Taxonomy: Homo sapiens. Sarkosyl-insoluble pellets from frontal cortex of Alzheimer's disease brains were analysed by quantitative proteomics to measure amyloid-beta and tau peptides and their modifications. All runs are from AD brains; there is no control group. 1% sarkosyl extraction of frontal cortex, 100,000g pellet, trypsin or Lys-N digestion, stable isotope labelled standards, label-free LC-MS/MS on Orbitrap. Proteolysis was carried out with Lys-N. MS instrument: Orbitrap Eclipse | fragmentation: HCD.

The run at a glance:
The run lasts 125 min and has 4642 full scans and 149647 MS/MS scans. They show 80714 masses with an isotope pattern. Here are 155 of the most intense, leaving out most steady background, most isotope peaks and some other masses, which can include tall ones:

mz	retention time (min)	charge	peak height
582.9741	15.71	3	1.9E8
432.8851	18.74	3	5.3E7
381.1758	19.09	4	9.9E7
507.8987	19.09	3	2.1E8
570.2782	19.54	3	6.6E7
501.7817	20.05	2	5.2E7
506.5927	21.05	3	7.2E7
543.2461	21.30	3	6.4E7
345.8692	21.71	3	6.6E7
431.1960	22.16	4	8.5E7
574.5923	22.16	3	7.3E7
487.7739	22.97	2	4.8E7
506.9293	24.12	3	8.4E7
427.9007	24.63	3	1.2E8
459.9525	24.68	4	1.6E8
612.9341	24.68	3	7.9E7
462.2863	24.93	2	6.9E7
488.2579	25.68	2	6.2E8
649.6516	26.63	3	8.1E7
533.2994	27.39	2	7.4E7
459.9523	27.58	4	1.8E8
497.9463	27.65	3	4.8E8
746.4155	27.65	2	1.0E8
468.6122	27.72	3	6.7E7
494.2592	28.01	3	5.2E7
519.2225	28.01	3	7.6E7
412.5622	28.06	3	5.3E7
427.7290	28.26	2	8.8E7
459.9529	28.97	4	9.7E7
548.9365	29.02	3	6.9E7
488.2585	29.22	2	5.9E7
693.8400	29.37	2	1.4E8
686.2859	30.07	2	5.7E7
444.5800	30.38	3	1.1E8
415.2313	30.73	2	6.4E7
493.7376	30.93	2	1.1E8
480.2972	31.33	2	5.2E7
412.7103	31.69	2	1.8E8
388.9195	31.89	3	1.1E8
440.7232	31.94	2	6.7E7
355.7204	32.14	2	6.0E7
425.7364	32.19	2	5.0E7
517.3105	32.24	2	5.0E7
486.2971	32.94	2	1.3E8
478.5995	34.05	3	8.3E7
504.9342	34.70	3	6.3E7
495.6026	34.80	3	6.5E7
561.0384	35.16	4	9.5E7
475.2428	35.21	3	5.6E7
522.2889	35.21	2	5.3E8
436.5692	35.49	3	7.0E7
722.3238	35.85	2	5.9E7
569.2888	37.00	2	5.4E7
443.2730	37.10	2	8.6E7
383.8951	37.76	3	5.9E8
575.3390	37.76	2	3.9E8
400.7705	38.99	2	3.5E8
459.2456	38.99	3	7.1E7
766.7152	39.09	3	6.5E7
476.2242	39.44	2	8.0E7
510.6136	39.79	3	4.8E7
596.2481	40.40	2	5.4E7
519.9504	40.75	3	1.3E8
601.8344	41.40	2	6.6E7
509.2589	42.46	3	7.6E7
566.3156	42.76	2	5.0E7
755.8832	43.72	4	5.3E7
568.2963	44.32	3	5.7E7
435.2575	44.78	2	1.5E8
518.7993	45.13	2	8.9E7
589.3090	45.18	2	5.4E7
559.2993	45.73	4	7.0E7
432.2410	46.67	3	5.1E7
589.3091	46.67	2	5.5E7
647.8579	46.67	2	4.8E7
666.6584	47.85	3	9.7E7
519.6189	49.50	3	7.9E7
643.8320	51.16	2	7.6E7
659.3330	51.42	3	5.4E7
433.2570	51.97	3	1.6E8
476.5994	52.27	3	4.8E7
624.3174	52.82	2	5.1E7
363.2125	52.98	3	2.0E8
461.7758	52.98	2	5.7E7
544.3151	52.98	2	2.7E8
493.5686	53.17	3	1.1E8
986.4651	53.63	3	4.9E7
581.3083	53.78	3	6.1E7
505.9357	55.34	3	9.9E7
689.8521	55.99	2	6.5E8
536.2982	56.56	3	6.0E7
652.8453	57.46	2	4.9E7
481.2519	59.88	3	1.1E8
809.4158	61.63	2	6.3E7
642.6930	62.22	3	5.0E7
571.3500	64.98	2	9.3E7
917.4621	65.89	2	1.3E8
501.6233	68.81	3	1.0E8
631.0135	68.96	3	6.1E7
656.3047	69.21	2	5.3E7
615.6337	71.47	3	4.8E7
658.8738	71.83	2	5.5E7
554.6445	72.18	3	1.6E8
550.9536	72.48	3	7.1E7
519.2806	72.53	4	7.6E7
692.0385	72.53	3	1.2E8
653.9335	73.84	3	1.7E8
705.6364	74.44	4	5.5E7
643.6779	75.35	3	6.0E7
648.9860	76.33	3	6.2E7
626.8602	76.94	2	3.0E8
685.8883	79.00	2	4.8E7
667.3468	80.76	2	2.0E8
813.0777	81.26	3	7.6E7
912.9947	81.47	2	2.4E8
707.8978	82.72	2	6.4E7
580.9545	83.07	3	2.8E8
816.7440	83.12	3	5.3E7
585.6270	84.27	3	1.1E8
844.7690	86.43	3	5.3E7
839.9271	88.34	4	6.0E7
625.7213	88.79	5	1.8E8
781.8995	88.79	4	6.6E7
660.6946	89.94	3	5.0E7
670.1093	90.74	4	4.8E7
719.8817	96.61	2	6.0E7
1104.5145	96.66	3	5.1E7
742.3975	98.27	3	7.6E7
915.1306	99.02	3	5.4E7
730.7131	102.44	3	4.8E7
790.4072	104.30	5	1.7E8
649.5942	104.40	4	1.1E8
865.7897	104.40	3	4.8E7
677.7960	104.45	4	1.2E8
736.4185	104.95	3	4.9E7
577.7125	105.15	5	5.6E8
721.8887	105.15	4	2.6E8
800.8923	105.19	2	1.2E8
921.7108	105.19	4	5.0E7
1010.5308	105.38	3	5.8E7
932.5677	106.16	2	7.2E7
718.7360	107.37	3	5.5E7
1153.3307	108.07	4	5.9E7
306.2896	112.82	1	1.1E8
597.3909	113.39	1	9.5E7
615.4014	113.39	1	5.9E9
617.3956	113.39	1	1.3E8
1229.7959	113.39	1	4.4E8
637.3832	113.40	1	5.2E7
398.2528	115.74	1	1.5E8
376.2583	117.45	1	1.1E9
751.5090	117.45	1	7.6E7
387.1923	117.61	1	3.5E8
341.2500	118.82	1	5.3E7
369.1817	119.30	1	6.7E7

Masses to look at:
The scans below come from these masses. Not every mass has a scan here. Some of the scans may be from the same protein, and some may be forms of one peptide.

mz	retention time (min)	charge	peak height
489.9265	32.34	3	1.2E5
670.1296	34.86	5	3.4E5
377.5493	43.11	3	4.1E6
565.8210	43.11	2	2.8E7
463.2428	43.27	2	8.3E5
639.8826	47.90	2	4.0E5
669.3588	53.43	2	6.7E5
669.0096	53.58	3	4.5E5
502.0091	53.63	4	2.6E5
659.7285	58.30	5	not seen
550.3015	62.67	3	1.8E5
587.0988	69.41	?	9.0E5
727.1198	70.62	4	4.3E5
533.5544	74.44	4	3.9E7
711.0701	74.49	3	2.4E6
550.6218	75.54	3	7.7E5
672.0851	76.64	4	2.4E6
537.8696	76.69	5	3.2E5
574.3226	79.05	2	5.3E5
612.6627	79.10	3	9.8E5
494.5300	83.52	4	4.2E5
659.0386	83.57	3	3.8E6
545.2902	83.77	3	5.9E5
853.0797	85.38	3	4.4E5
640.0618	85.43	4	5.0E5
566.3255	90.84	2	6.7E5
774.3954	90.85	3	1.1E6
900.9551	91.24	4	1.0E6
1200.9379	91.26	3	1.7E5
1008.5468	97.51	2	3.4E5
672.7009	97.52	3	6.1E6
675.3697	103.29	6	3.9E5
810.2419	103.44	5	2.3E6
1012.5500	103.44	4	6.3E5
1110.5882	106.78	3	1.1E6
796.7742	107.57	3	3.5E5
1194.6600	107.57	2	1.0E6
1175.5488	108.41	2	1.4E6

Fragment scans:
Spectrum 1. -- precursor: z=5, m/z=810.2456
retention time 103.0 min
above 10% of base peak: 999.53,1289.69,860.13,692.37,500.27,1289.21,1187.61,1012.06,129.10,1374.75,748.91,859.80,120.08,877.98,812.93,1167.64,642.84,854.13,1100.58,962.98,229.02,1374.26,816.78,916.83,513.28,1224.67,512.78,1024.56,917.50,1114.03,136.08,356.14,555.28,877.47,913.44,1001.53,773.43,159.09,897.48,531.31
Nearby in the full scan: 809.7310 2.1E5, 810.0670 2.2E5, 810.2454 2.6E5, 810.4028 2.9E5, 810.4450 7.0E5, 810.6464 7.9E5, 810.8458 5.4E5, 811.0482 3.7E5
Assignment: KAGPHKEIYPYVIQELRPTLNELGISTPEELGLDKV
Estimated probability: 90%
Close rivals: none in contention
Peak labels:
y5	531.31
y7	773.43
y9	999.53
y9++	500.27
y10	1100.58
y11	1187.61
b9	1024.56
b9++	512.78
b11++	642.84
b12++	692.37
b13++	748.91
b14++	812.93
b15++	877.47
b17++	1012.06
b20++	1167.64
b21++	1224.67
b21+++	816.78
b22++	1289.21
b22+++	859.80
b23+++	897.48
b24++	1374.26
b3-H2O++	120.08
int(PEE)	356.14
int(PTLNE)	555.28
Y immonium	136.08
b9++ isotope	513.28
b22+++ isotope	860.13
b24++ isotope	1374.75

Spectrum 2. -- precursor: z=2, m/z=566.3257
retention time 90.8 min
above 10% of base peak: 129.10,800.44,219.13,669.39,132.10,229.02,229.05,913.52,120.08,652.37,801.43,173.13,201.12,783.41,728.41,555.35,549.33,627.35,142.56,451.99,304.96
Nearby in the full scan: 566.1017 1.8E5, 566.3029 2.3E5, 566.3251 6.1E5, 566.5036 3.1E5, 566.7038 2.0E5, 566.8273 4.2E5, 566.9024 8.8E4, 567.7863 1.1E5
Assignment: KALELNMLSL
Estimated probability: 99%
Close rivals: none in contention
Peak labels:
y1	132.10
y2	219.13
b5	555.35
b6	669.39
b7	800.44
b8	913.52
y2-H2O	201.12
y7-H2O	801.43
b6-NH3	652.37
b7-NH3	783.41

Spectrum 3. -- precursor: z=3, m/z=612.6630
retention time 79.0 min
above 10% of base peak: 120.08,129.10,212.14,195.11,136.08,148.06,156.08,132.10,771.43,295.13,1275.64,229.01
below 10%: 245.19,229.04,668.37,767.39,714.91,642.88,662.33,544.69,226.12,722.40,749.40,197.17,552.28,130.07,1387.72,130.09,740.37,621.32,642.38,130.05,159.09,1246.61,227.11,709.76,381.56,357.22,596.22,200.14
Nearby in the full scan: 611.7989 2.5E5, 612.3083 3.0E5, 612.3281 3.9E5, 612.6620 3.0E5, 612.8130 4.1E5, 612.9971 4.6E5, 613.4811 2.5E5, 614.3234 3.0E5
Assignment: KDLIKDLKSELSGNFE
Estimated probability: 90%
Close rivals: none in contention
Peak labels:
y1	148.06
y2	295.13
b3	357.22
b11++	642.38
b14++	771.43
y1-H2O	130.05
b2-H2O	226.12
F immonium	120.08
b11++ isotope	642.88

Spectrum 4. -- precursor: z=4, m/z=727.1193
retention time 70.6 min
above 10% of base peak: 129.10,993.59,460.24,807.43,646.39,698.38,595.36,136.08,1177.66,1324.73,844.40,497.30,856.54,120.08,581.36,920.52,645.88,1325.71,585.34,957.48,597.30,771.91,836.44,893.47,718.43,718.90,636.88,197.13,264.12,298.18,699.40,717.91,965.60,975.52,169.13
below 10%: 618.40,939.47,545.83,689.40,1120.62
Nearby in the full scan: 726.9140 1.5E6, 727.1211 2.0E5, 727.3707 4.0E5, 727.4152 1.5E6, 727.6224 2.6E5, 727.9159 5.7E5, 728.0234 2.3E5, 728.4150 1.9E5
Assignment: KQETEVELYNEFPEPIKLDKNDRA
Estimated probability: 90%
Close rivals: none in contention
Peak labels:
y10++	585.34
y12++	698.38
y13++	771.91
y14++	836.44
b7	844.40
b8	957.48
b23+++	939.47
b2-H2O++	120.08
Y immonium	136.08
Likely co-fragmented peptide: KFGSLLPIHPVTSG [z=2] - y3 264.12, y5 460.24, y6 597.30, b6 646.39, y8 807.43, y9 920.52, b9 993.59, y12 1177.66, y13 1324.73

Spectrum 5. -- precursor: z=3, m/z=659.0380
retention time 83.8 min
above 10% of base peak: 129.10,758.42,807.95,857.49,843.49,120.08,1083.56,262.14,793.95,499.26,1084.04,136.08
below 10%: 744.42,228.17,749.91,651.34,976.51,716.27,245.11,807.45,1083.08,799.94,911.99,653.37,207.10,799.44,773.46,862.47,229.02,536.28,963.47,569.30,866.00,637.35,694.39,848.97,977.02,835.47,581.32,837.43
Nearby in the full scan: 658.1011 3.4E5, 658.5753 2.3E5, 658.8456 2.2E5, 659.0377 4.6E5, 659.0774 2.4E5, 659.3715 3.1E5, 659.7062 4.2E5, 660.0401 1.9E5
Assignment: RLNDFASTVRILEVVKD
Estimated probability: 90%
Close rivals: none in contention
Peak labels:
y2	262.14
y15+++	569.30
b4	499.26
b11++	637.35
b13++	758.42
b14++	807.95
b15++	857.49
y2-NH3	245.11
b14-NH3++	799.44
b15-NH3++	848.97
int(VK)	228.17
F immonium	120.08
b14-NH3++ isotope	799.94

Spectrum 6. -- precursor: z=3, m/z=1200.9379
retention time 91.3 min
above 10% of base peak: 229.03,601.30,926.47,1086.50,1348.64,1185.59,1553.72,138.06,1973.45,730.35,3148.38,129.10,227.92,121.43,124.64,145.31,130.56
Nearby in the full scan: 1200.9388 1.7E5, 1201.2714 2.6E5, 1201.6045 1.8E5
Assignment: KLSSIKSQTIYEIIDNSQGFYVC[+57.0215]PVEPQNRS
Estimated probability: 60%
Close rivals: none in contention
Peak labels:
y5	601.30
y6	730.35
y8	926.47
y9	1086.50
y11	1348.64

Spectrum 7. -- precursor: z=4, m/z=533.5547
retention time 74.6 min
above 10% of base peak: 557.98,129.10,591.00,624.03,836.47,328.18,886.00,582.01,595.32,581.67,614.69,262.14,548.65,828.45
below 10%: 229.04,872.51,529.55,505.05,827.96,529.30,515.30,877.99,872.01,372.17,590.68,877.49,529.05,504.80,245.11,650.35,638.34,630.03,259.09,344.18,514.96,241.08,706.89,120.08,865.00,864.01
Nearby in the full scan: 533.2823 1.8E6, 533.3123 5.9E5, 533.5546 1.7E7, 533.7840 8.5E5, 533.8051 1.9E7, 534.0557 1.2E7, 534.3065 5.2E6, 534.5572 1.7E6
Compared with scan 5, the neutral mass is about 156.10 Da heavier. The peaks in common include scan 5's y2. Moved by the same mass, divided by the ion's charge: scan 5's b13++ to 836.47 (b14++ here), b14++ to 886.00 (b15++ here).
Assignment: RRLNDFASTVRILEVVKD
Estimated probability: 90%
Close rivals: none in contention
Peak labels:
y2	262.14
b5++	328.18
b13+++	514.96
b14++	836.47
b14+++	557.98
b15++	886.00
b15+++	591.00
b16+++	624.03
y2-NH3	245.11
y3-NH3	344.18
b5-NH3	638.34
b11-NH3++	650.35
b12-NH3++	706.89
b14-NH3++	827.96
b15-NH3++	877.49
precursor-H2O++++	529.05
precursor-NH3++++	529.30
F immonium	120.08
precursor-NH3++++ isotope	529.55
b14-NH3++ isotope	828.45
b15-NH3++ isotope	877.99

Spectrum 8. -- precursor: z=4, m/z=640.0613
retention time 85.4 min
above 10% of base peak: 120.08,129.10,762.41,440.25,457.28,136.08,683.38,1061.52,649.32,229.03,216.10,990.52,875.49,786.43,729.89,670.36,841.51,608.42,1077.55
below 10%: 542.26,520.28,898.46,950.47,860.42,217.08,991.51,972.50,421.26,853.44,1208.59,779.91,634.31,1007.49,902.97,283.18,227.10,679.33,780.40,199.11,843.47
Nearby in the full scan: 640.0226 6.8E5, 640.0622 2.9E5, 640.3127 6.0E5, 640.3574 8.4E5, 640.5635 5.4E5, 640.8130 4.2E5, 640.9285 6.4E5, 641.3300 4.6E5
Assignment: KTLNPEFNEEFFYDIKHSDLA
Estimated probability: 90%
Close rivals: none in contention
Peak labels:
y5	542.26
y6	670.36
y8	898.46
y9	1061.52
y10	1208.59
b4	457.28
b6	683.38
b4-NH3	440.25
int(PE-CO)	199.11
int(PE)	227.10
F immonium	120.08
Y immonium	136.08
Likely co-fragmented peptide: KEVYELLDSPGKVLLQS [z=3] - b4 520.28, b5 649.32, b6 762.41, y8 841.51, b7 875.49, b8 990.52, b9 1077.55

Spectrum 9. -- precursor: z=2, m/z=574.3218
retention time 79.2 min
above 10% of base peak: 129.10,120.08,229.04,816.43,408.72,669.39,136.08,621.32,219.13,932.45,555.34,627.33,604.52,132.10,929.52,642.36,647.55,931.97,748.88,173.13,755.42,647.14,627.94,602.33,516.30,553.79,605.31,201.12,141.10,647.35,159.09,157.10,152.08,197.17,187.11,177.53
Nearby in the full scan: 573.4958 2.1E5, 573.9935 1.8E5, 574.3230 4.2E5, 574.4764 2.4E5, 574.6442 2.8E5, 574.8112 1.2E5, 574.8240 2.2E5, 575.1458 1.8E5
Relative to scan 2, the neutral mass is about 15.99 Da heavier. The peaks in common include scan 2's b5, b6, y1 and y2. Moved by the same mass: scan 2's b7 to 816.43, b8 to 929.52.
Assignment: KALELNM[+15.9949]LSL
Estimated probability: 99%
Close rivals: none in contention
Peak labels:
y1	132.10
y2	219.13
b5	555.34
b6	669.39
b7	816.43
b7++	408.72
b8	929.52
y2-H2O	201.12

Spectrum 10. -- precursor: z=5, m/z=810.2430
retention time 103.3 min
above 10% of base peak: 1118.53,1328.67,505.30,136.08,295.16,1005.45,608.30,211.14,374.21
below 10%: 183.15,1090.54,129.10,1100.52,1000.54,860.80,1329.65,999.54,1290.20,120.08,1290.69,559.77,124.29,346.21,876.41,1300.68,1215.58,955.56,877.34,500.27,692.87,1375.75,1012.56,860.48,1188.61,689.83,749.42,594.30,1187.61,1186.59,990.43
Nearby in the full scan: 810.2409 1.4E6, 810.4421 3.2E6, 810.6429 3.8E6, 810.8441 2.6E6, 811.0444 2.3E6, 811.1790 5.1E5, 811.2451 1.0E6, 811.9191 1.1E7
Same precursor as scan 1 and at about the same time. Recurring here: that scan's y9, y9++ and y11.
Assignment: KAGPHKEIYPYVIQELRPTLNELGISTPEELGLDKV
Estimated probability: 60%
Close rivals: none in contention
Peak labels:
y9	999.54
y9++	500.27
y11	1187.61
b3-H2O++	120.08
Y immonium	136.08
y9 isotope	1000.54
y11 isotope	1188.61

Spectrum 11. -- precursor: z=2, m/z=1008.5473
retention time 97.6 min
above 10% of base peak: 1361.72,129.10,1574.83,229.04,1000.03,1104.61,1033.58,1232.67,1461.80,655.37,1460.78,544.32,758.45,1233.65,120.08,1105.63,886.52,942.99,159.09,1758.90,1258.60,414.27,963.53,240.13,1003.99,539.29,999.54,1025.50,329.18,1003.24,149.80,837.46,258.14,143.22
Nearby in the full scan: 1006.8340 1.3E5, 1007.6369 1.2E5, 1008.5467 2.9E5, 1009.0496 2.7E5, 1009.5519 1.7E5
Assignment: KEAINVEQAFQTIARNAL
Estimated probability: 99%
Close rivals: none in contention
Peak labels:
y5	544.32
y7	758.45
y8	886.52
y9	1033.58
y10	1104.61
y11	1232.67
y12	1361.72
y13	1460.78
y14	1574.83
b2	258.14
b3	329.18
b6	655.37
b17++	942.99
b2-H2O	240.13
b5-NH3	539.29
precursor-H2O++	999.54
precursor-NH3++	1000.03
F immonium	120.08
y13 isotope	1461.80

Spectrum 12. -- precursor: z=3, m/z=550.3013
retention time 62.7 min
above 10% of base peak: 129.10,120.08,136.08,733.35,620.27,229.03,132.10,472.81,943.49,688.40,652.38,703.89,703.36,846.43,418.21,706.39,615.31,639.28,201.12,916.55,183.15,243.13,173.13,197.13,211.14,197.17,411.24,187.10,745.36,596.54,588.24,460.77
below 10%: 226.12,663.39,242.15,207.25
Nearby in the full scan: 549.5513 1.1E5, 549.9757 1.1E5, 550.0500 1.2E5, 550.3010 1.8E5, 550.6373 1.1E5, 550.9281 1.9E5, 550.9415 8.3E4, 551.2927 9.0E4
Assignment: KVYTITPLLSDNRE
Estimated probability: 90%
Close rivals: none in contention
Peak labels:
y3	418.21
y5	620.27
y6	733.35
y7	846.43
y8	943.49
b8	916.55
b2-NH3	211.14
Y immonium	136.08

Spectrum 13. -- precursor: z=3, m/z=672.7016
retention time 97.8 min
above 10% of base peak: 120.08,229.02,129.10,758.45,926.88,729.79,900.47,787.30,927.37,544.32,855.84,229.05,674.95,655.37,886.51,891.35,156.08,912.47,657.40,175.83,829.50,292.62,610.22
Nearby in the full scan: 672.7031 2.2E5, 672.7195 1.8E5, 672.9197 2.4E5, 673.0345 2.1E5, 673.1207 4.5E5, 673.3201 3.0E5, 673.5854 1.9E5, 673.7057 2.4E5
The same neutral mass as scan 11, in a different charge state and at about the same time. The peaks in common include that scan's b6, y5, y7 and y8.
Assignment: KEAINVEQAFQTIARNAL
Estimated probability: 90%
Close rivals: none in contention
Peak labels:
y5	544.32
y6	657.40
y7	758.45
y8	886.51
b6	655.37
b8	912.47
F immonium	120.08

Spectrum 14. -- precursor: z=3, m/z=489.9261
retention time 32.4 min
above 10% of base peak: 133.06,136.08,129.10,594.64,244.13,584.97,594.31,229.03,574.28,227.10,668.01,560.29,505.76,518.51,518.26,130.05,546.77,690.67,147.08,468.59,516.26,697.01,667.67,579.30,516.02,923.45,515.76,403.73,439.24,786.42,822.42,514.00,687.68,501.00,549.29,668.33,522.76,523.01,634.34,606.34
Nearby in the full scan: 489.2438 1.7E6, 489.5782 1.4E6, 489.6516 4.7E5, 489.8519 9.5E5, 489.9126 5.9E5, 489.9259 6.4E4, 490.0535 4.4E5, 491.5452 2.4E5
Assignment: no confident match

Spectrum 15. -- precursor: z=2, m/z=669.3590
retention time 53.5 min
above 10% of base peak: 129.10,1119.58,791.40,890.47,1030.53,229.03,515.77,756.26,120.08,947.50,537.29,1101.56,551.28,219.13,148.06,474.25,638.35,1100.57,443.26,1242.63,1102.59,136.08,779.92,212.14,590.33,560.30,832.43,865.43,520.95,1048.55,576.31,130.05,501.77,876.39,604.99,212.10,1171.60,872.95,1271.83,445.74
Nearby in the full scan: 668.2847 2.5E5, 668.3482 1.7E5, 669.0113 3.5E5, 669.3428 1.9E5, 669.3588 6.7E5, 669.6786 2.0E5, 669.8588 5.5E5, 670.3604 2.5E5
Assignment: KATAAFSNVGTAIS
Estimated probability: 99%
Close rivals: none in contention
Peak labels:
y2	219.13
b5	443.26
b6	590.33
b8	791.40
b9	890.47
b9++	445.74
b10	947.50
b10++	474.25
b11	1048.55
b12	1119.58
b12++	560.30
b11-H2O	1030.53
b11-H2O++	515.77
b12-H2O	1101.56
b12-H2O++	551.28
F immonium	120.08

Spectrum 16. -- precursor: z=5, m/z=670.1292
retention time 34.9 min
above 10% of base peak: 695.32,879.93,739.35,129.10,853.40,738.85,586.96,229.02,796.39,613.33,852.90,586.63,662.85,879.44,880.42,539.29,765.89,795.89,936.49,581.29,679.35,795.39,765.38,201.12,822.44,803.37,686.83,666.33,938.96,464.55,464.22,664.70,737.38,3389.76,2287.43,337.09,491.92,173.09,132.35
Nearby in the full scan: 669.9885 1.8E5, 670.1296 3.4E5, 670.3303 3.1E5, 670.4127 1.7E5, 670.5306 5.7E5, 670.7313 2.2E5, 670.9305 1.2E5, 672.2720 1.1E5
Assignment: no confident match

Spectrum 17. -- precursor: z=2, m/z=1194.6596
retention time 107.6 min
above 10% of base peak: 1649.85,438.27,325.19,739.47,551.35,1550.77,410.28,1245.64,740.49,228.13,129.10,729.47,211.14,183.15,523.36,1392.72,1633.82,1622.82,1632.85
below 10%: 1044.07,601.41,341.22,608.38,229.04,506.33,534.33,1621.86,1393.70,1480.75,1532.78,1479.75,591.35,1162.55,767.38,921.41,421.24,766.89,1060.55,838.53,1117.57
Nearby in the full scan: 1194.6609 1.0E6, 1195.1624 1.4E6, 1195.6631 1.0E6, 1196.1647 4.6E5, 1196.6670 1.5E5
Assignment: KVIFLQGGGC[+57.0215]GQFSAVPLNLIGL
Estimated probability: 90%
Close rivals: none in contention
Peak labels:
y7	739.47
y8	838.53
b5	601.41
b6	729.47
b10	1060.55
b11	1117.57
b12	1245.64
b13	1392.72
b14	1479.75
b15	1550.77
b16	1649.85
b20++	1044.07
b2-NH3	211.14
b15-H2O	1532.78
b15-H2O++	766.89
b15-NH3++	767.38
b16-NH3	1632.85
a16	1621.86
int(LN)	228.13
int(PLN)	325.19
int(LNL)	341.22
int(PLNL)	438.27
int(PLNLI)	551.35
int(PLNLIG)	608.38
b14 isotope	1480.75

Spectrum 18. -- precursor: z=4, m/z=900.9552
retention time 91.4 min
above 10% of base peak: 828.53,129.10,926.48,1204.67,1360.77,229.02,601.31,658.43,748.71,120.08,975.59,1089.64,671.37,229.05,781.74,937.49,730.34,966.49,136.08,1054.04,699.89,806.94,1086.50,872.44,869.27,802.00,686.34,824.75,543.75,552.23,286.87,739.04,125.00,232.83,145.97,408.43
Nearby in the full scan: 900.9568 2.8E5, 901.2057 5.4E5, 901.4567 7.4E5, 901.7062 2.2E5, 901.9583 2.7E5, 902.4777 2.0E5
Assignment: KLSSIKSQTIYEIIDNSQGFYVC[+57.0215]PVEPQNRS
Estimated probability: 60%
Close rivals: none in contention
Peak labels:
y5	601.31
y6	730.34
y8	926.48
y9	1086.50
y9++	543.75
F immonium	120.08
Y immonium	136.08

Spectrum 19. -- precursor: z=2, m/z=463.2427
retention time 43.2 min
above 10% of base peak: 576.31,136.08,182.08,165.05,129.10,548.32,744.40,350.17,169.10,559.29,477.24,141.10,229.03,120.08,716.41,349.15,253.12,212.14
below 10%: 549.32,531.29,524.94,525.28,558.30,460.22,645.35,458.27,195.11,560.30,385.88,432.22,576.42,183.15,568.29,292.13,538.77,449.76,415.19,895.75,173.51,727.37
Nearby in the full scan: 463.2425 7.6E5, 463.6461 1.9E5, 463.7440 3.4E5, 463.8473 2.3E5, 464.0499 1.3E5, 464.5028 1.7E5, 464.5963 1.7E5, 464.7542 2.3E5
Assignment: KGYQVPAY
Estimated probability: 99%
Close rivals: none in contention
Peak labels:
y1	182.08
y2	253.12
y3	350.17
b4	477.24
b5	576.31
b7	744.40
b2-NH3	169.10
b5-H2O	558.30
b5-NH3	559.29
b7-NH3	727.37
a5	548.32
a7	716.41
int(YQ)	292.13
int(GYQ)	349.15
Y immonium	136.08

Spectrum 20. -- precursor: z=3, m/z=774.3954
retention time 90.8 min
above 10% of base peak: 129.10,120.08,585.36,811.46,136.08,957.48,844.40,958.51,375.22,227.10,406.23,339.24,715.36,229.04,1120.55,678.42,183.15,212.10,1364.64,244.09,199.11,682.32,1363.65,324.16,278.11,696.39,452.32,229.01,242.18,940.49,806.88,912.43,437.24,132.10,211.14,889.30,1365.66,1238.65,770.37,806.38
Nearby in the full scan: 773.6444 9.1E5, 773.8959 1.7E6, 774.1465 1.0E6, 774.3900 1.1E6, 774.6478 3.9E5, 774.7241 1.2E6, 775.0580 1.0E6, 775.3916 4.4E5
Against scan 4, this peptide measures about 584.28 Da lighter. The peaks in common include that scan's b7 and b8. Shifted by that mass, divided by the ion's charge: that scan's y12++ to 406.23 (y7++ here).
Assignment: KQETEVELYNEFPEPIKLD
Estimated probability: 90%
Close rivals: none in contention
Peak labels:
y3	375.22
y5	585.36
y7	811.46
y7++	406.23
y8	958.51
b6	715.36
b7	844.40
b8	957.48
b9	1120.55
b11	1363.65
b11++	682.32
y6-H2O	696.39
b2-H2O++	120.08
int(PI-CO)	183.15
int(PE-CO)	199.11
int(PI)	211.14
int(PE)	227.10
int(IK)	242.18
int(NE)	244.09
int(YN)	278.11
int(PEP)	324.16
int(PIK)	339.24
int(PEPI)	437.24
int(PIKL)	452.32
int(PEPIKL)	678.42
Y immonium	136.08
b11 isotope	1364.64

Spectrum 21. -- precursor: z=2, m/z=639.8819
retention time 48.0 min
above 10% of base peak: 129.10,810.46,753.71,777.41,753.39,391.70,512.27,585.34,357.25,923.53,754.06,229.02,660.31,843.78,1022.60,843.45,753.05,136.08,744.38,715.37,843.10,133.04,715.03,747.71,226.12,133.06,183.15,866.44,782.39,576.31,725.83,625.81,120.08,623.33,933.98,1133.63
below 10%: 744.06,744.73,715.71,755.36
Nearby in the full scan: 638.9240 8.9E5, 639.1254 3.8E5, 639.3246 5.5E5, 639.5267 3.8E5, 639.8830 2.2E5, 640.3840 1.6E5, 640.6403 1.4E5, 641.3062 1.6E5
Assignment: KQVLPQPMPIK
Estimated probability: 98%
Close rivals: none in contention
Peak labels:
y3	357.25
y5	585.34
y7	810.46
y8	923.53
y9	1022.60
y1-H2O	129.10
y10-NH3	1133.63

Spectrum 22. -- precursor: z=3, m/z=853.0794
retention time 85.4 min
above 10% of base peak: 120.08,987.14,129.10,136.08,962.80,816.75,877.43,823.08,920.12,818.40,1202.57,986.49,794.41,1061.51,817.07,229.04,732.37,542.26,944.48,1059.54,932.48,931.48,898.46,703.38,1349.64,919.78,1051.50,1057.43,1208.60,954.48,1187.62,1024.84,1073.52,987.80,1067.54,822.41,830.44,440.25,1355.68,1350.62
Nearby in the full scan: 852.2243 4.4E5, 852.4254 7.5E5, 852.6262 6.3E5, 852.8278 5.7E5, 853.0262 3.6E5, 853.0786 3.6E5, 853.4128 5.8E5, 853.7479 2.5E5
The same neutral mass as scan 8, at another charge and at about the same time. The peaks in common include scan 8's y5, y8, y9 and y10.
Assignment: KTLNPEFNEEFFYDIKHSDLA
Estimated probability: 90%
Close rivals: none in contention
Peak labels:
y5	542.26
y8	898.46
y9	1061.51
y10	1208.60
y11	1355.68
b7	830.44
b8	944.48
b9	1073.52
b10	1202.57
b11	1349.64
b4-NH3	440.25
F immonium	120.08
Y immonium	136.08
Likely co-fragmented peptide: KDSLERQRSELEDRHQADIASYQEAIQQLDAELRNT [z=5] - y6 703.38, y7 818.40, y8 931.48, y9 1059.54

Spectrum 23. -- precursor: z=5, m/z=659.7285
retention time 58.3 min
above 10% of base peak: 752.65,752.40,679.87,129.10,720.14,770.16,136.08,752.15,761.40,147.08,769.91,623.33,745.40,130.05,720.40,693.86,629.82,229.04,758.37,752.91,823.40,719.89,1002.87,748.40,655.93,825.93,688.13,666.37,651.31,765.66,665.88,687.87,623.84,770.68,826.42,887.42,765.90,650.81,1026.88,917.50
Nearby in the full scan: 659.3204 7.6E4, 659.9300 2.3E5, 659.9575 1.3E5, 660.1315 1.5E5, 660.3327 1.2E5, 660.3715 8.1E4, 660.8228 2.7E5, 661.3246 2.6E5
Assignment: KRAGTTGSARGMALYEEEQVERVGDIEERG
Estimated probability: 60%
Close rivals: none in contention
Peak labels:
y11++	629.82
y12++	693.86
y13++	758.37
y15++	887.42
b13++	623.33
b14++	679.87
b15++	761.40
b16++	825.93
b15-H2O++	752.40
Y immonium	136.08

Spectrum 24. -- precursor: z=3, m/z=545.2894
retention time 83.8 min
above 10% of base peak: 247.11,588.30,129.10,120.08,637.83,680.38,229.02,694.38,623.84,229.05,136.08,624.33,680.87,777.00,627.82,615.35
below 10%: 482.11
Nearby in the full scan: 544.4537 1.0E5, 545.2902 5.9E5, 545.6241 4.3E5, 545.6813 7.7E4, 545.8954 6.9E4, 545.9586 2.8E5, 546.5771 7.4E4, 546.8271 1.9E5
Assignment: KNFNIC[+57.0215]LERVIPM
Estimated probability: 90%
Close rivals: none in contention
Peak labels:
y2	247.11
b9++	588.30
b10++	637.83
b11++	694.38
F immonium	120.08

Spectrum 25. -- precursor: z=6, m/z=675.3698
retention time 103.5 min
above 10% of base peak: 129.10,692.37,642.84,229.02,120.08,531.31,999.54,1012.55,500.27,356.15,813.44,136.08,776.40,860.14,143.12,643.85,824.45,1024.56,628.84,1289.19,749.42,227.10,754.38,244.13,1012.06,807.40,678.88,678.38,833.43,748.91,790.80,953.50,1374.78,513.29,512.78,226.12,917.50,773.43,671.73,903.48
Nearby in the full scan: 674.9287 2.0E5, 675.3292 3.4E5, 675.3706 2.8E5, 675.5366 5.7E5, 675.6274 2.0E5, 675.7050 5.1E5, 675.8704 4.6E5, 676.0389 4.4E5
The same neutral mass as scan 1, in a different charge state and at about the same time. The peaks in common include scan 1's b12++, b13++, b17++, b22++, y5, y7, y9 and y9++.
Assignment: KAGPHKEIYPYVIQELRPTLNELGISTPEELGLDKV
Estimated probability: 90%
Close rivals: none in contention
Peak labels:
y5	531.31
y7	773.43
y9	999.54
y9++	500.27
b9	1024.56
b9++	512.78
b11++	642.84
b12++	692.37
b13++	748.91
b17++	1012.06
b22++	1289.19
b3-H2O++	120.08
precursor++++	1012.55
int(AGP)	226.12
int(PEE)	356.15
Y immonium	136.08
b13++ isotope	749.42

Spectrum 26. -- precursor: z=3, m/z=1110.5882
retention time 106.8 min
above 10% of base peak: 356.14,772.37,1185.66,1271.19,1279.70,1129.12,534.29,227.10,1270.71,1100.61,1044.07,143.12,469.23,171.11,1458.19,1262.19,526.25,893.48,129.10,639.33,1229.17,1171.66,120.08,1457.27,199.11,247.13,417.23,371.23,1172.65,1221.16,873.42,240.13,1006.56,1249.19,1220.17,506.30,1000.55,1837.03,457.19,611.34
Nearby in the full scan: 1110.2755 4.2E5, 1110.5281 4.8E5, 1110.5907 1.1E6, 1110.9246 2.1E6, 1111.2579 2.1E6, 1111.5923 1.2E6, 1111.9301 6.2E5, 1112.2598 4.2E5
Assignment: KEIYPYVIQELRPTLNELGISTPEELGLD
Estimated probability: 90%
Close rivals: none in contention
Peak labels:
y2	247.13
y4	417.23
y7	772.37
y8	873.42
b3	371.23
b4	534.29
b7	893.48
b8	1006.56
b17++	1044.07
b18++	1100.61
b19++	1129.12
b20++	1185.66
b21++	1229.17
b22++	1279.70
b25++	1457.27
b2-H2O	240.13
b21-H2O++	1220.17
b22-H2O++	1270.71
b22-NH3++	1271.19
int(LG-CO)	143.12
int(LG)	171.11
int(PT)	199.11
int(PE)	227.10
int(PEE)	356.14
int(TPEE)	457.19
int(PEEL)	469.23
int(PEELG)	526.25
int(PEELGL)	639.33

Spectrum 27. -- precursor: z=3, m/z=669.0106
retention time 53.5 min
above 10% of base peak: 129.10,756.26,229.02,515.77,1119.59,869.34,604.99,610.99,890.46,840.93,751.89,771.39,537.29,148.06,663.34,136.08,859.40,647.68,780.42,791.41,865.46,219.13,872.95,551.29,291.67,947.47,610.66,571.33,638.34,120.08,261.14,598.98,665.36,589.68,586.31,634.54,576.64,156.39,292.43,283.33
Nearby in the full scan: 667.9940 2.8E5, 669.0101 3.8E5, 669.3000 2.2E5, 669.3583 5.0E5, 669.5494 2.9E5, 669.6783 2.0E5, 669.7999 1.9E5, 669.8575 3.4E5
Assignment: KM[+15.9949]NIPFRIGNAKGDDALE
Estimated probability: 90%
Close rivals: none in contention
Peak labels:
y1	148.06
y2	261.14
y14++	751.89
y16++	865.46
b9++	537.29
b16++	872.95
b14-NH3++	771.39
precursor-CH4SO+++	647.68
precursor-NH3+++	663.34
F immonium	120.08

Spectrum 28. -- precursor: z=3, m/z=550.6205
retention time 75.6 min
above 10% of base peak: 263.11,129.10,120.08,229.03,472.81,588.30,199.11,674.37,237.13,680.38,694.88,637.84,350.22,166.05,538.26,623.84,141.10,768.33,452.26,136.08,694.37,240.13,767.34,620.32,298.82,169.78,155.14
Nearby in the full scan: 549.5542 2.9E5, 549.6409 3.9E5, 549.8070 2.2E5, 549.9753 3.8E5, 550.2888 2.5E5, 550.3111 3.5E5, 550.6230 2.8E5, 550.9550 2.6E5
Against scan 24, the neutral mass is about 15.99 Da heavier. The peaks in common include that scan's b9++, b10++ and b11++. Moved by the same mass: that scan's y2 to 263.11.
Assignment: KNFNIC[+57.0215]LERVIPM[+15.9949]
Estimated probability: 90%
Close rivals: none in contention
Peak labels:
y1	166.05
y2	263.11
b9++	588.30
b10++	637.84
b11++	694.37
y2-CH4SO	199.11
F immonium	120.08

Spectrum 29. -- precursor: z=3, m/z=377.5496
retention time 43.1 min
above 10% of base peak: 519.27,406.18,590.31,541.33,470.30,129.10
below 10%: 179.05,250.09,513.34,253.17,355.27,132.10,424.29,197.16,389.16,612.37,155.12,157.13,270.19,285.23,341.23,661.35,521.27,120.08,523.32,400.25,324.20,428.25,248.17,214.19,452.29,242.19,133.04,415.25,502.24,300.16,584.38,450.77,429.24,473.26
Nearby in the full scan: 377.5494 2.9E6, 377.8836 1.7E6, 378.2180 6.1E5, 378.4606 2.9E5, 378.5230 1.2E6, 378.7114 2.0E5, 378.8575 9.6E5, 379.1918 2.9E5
Assignment: KIIDAALRAC[+57.0215]
Estimated probability: 99%
Close rivals: none in contention
Peak labels:
y1	179.05
y2	250.09
y3	406.18
y4	519.27
y5	590.31
y6	661.35
b2	242.19
b3	355.27
b4	470.30
b5	541.33
b6	612.37
y3-NH3	389.16
y4-NH3	502.24
b4-H2O	452.29
b5-H2O	523.32
a2	214.19
a5	513.34
a6	584.38
int(LR)	270.19
int(IDA)	300.16
int(ALR)	341.23
C(cam) immonium	133.04

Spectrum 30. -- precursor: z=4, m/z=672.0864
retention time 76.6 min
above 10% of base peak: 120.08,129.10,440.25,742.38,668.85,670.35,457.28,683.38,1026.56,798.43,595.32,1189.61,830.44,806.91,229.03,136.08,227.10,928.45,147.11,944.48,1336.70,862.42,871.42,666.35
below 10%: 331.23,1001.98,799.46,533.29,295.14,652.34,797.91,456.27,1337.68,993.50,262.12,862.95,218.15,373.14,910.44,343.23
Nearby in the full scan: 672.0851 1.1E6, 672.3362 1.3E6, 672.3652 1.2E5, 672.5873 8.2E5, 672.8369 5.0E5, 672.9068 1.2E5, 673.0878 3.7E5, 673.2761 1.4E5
Relative to scan 22, this peptide measures about 128.10 Da heavier. Recurring here: scan 22's b7 and b8. Moved by the same mass: that scan's y5 to 670.35 (y6 here), y8 to 1026.56 (y9 here), y9 to 1189.61 (y10 here), y10 to 1336.70 (y11 here).
Assignment: KTLNPEFNEEFFYDIKHSDLAK
Estimated probability: 99%
Close rivals: none in contention
Peak labels:
y1	147.11
y2	218.15
y3	331.23
y5	533.29
y6	670.35
y8++	456.27
y9	1026.56
y10	1189.61
y10++	595.32
y11	1336.70
y11++	668.85
y12++	742.38
y13++	806.91
y14++	871.42
y15++	928.45
y16++	1001.98
b3	343.23
b4	457.28
b6	683.38
b7	830.44
b8	944.48
y1-H2O	129.10
y6-H2O	652.34
y13-H2O++	797.91
y14-H2O++	862.42
b4-NH3	440.25
b6-NH3	666.35
int(PE)	227.10
int(FN)	262.12
int(FF)	295.14
int(NEE)	373.14
F immonium	120.08
Y immonium	136.08

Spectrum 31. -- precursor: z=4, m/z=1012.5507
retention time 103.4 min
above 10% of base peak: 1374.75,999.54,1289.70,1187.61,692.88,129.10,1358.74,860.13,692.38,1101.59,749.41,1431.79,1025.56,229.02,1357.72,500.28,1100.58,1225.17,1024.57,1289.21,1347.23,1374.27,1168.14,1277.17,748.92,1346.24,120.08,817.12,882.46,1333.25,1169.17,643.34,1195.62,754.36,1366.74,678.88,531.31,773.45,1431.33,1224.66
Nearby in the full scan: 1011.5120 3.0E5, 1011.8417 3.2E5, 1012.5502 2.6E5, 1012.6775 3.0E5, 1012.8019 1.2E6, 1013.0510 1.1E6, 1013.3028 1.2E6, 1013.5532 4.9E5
The same neutral mass as scan 25, at another charge and at about the same time. The peaks in common include that scan's b9, b12++, b13++, b22++, y5, y7, y9 and y9++.
Assignment: KAGPHKEIYPYVIQELRPTLNELGISTPEELGLDKV
Estimated probability: 90%
Close rivals: none in contention
Peak labels:
y5	531.31
y7	773.45
y9	999.54
y9++	500.28
y10	1100.58
y11	1187.61
y13	1357.72
b9	1024.57
b12++	692.38
b13++	748.92
b21++	1224.66
b22++	1289.21
b24++	1374.27
b3-H2O++	120.08
b12-NH3	1366.74
b12++ isotope	692.88
b13++ isotope	749.41
y10 isotope	1101.59
b21++ isotope	1225.17

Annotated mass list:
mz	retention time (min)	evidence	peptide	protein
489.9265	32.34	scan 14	unlabelled	-
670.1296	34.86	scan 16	unlabelled	-
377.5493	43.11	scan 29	KIIDAALRAC[+57.0215]	COX5A
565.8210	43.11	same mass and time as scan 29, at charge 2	KIIDAALRAC[+57.0215]	COX5A
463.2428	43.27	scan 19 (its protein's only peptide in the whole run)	KGYQVPAY	SYNGR3 (rests on one peptide)
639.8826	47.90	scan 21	KQVLPQPMPIK	RPH3A
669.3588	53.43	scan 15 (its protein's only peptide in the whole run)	KATAAFSNVGTAIS	TPD52L1 (rests on one peptide)
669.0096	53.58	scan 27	KM[+15.9949]NIPFRIGNAKGDDALE	PSAT1
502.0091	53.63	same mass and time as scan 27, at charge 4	KM[+15.9949]NIPFRIGNAKGDDALE	PSAT1
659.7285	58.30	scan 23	KRAGTTGSARGMALYEEEQVERVGDIEERG (uncertain)	RPH3A, if the peptide is right
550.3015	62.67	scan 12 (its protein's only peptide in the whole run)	KVYTITPLLSDNRE	ARRB2 (rests on one peptide)
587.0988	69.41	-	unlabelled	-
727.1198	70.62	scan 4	KQETEVELYNEFPEPIKLDKNDRA	RAB7A
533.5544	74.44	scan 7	RRLNDFASTVRILEVVKD	COX5A
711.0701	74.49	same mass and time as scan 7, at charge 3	RRLNDFASTVRILEVVKD	COX5A
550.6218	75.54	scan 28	KNFNIC[+57.0215]LERVIPM[+15.9949]	RPH3A
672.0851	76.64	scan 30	KTLNPEFNEEFFYDIKHSDLAK	RPH3A
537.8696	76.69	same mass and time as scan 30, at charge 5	KTLNPEFNEEFFYDIKHSDLAK	RPH3A
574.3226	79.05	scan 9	KALELNM[+15.9949]LSL	PSAT1
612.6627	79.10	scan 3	KDLIKDLKSELSGNFE	ANXA11
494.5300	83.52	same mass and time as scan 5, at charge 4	RLNDFASTVRILEVVKD	COX5A
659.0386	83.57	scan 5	RLNDFASTVRILEVVKD	COX5A
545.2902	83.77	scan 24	KNFNIC[+57.0215]LERVIPM	RPH3A
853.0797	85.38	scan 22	KTLNPEFNEEFFYDIKHSDLA	RPH3A
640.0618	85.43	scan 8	KTLNPEFNEEFFYDIKHSDLA	RPH3A
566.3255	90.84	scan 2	KALELNMLSL	PSAT1
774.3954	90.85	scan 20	KQETEVELYNEFPEPIKLD	RAB7A
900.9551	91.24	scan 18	KLSSIKSQTIYEIIDNSQGFYVC[+57.0215]PVEPQNRS (uncertain)	PSAT1, if the peptide is right
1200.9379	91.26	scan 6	KLSSIKSQTIYEIIDNSQGFYVC[+57.0215]PVEPQNRS (uncertain)	PSAT1, if the peptide is right
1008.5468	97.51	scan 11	KEAINVEQAFQTIARNAL	RAB7A
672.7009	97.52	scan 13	KEAINVEQAFQTIARNAL	RAB7A
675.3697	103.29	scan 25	KAGPHKEIYPYVIQELRPTLNELGISTPEELGLDKV	COX5A
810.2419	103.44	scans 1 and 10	KAGPHKEIYPYVIQELRPTLNELGISTPEELGLDKV	COX5A
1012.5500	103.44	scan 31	KAGPHKEIYPYVIQELRPTLNELGISTPEELGLDKV	COX5A
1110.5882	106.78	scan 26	KEIYPYVIQELRPTLNELGISTPEELGLD	COX5A
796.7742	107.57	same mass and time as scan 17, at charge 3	KVIFLQGGGC[+57.0215]GQFSAVPLNLIGL	PSAT1
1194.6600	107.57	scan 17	KVIFLQGGGC[+57.0215]GQFSAVPLNLIGL	PSAT1
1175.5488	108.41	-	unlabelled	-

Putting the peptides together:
- Scans 1, 5, 7, 25, 26, 29 and 31: 5 peptides of Cytochrome c oxidase subunit 5A, mitochondrial (COX5A, P20674). These scans cover residues 87-150 of its 150 residues. Scan 10 may belong here too.
- Scans 2, 9, 17 and 27: 3 peptides of Phosphoserine aminotransferase (PSAT1, Q9Y617). These scans cover residues 71-93, 300-317 and 323-332 of its 370 residues. Scans 6 and 18 may belong here too.
- Scans 4, 11, 13 and 20: 3 peptides of Ras-related protein Rab-7a (RAB7A, P51149). These scans cover residues 157-198 of its 207 residues.
- Scans 8, 21, 22, 24, 28 and 30: 4 peptides of Rabphilin-3A (RPH3A, Q9Y2J0). These scans cover residues 163-173, 510-522 and 611-632 of its 694 residues. Scan 23 may belong here too.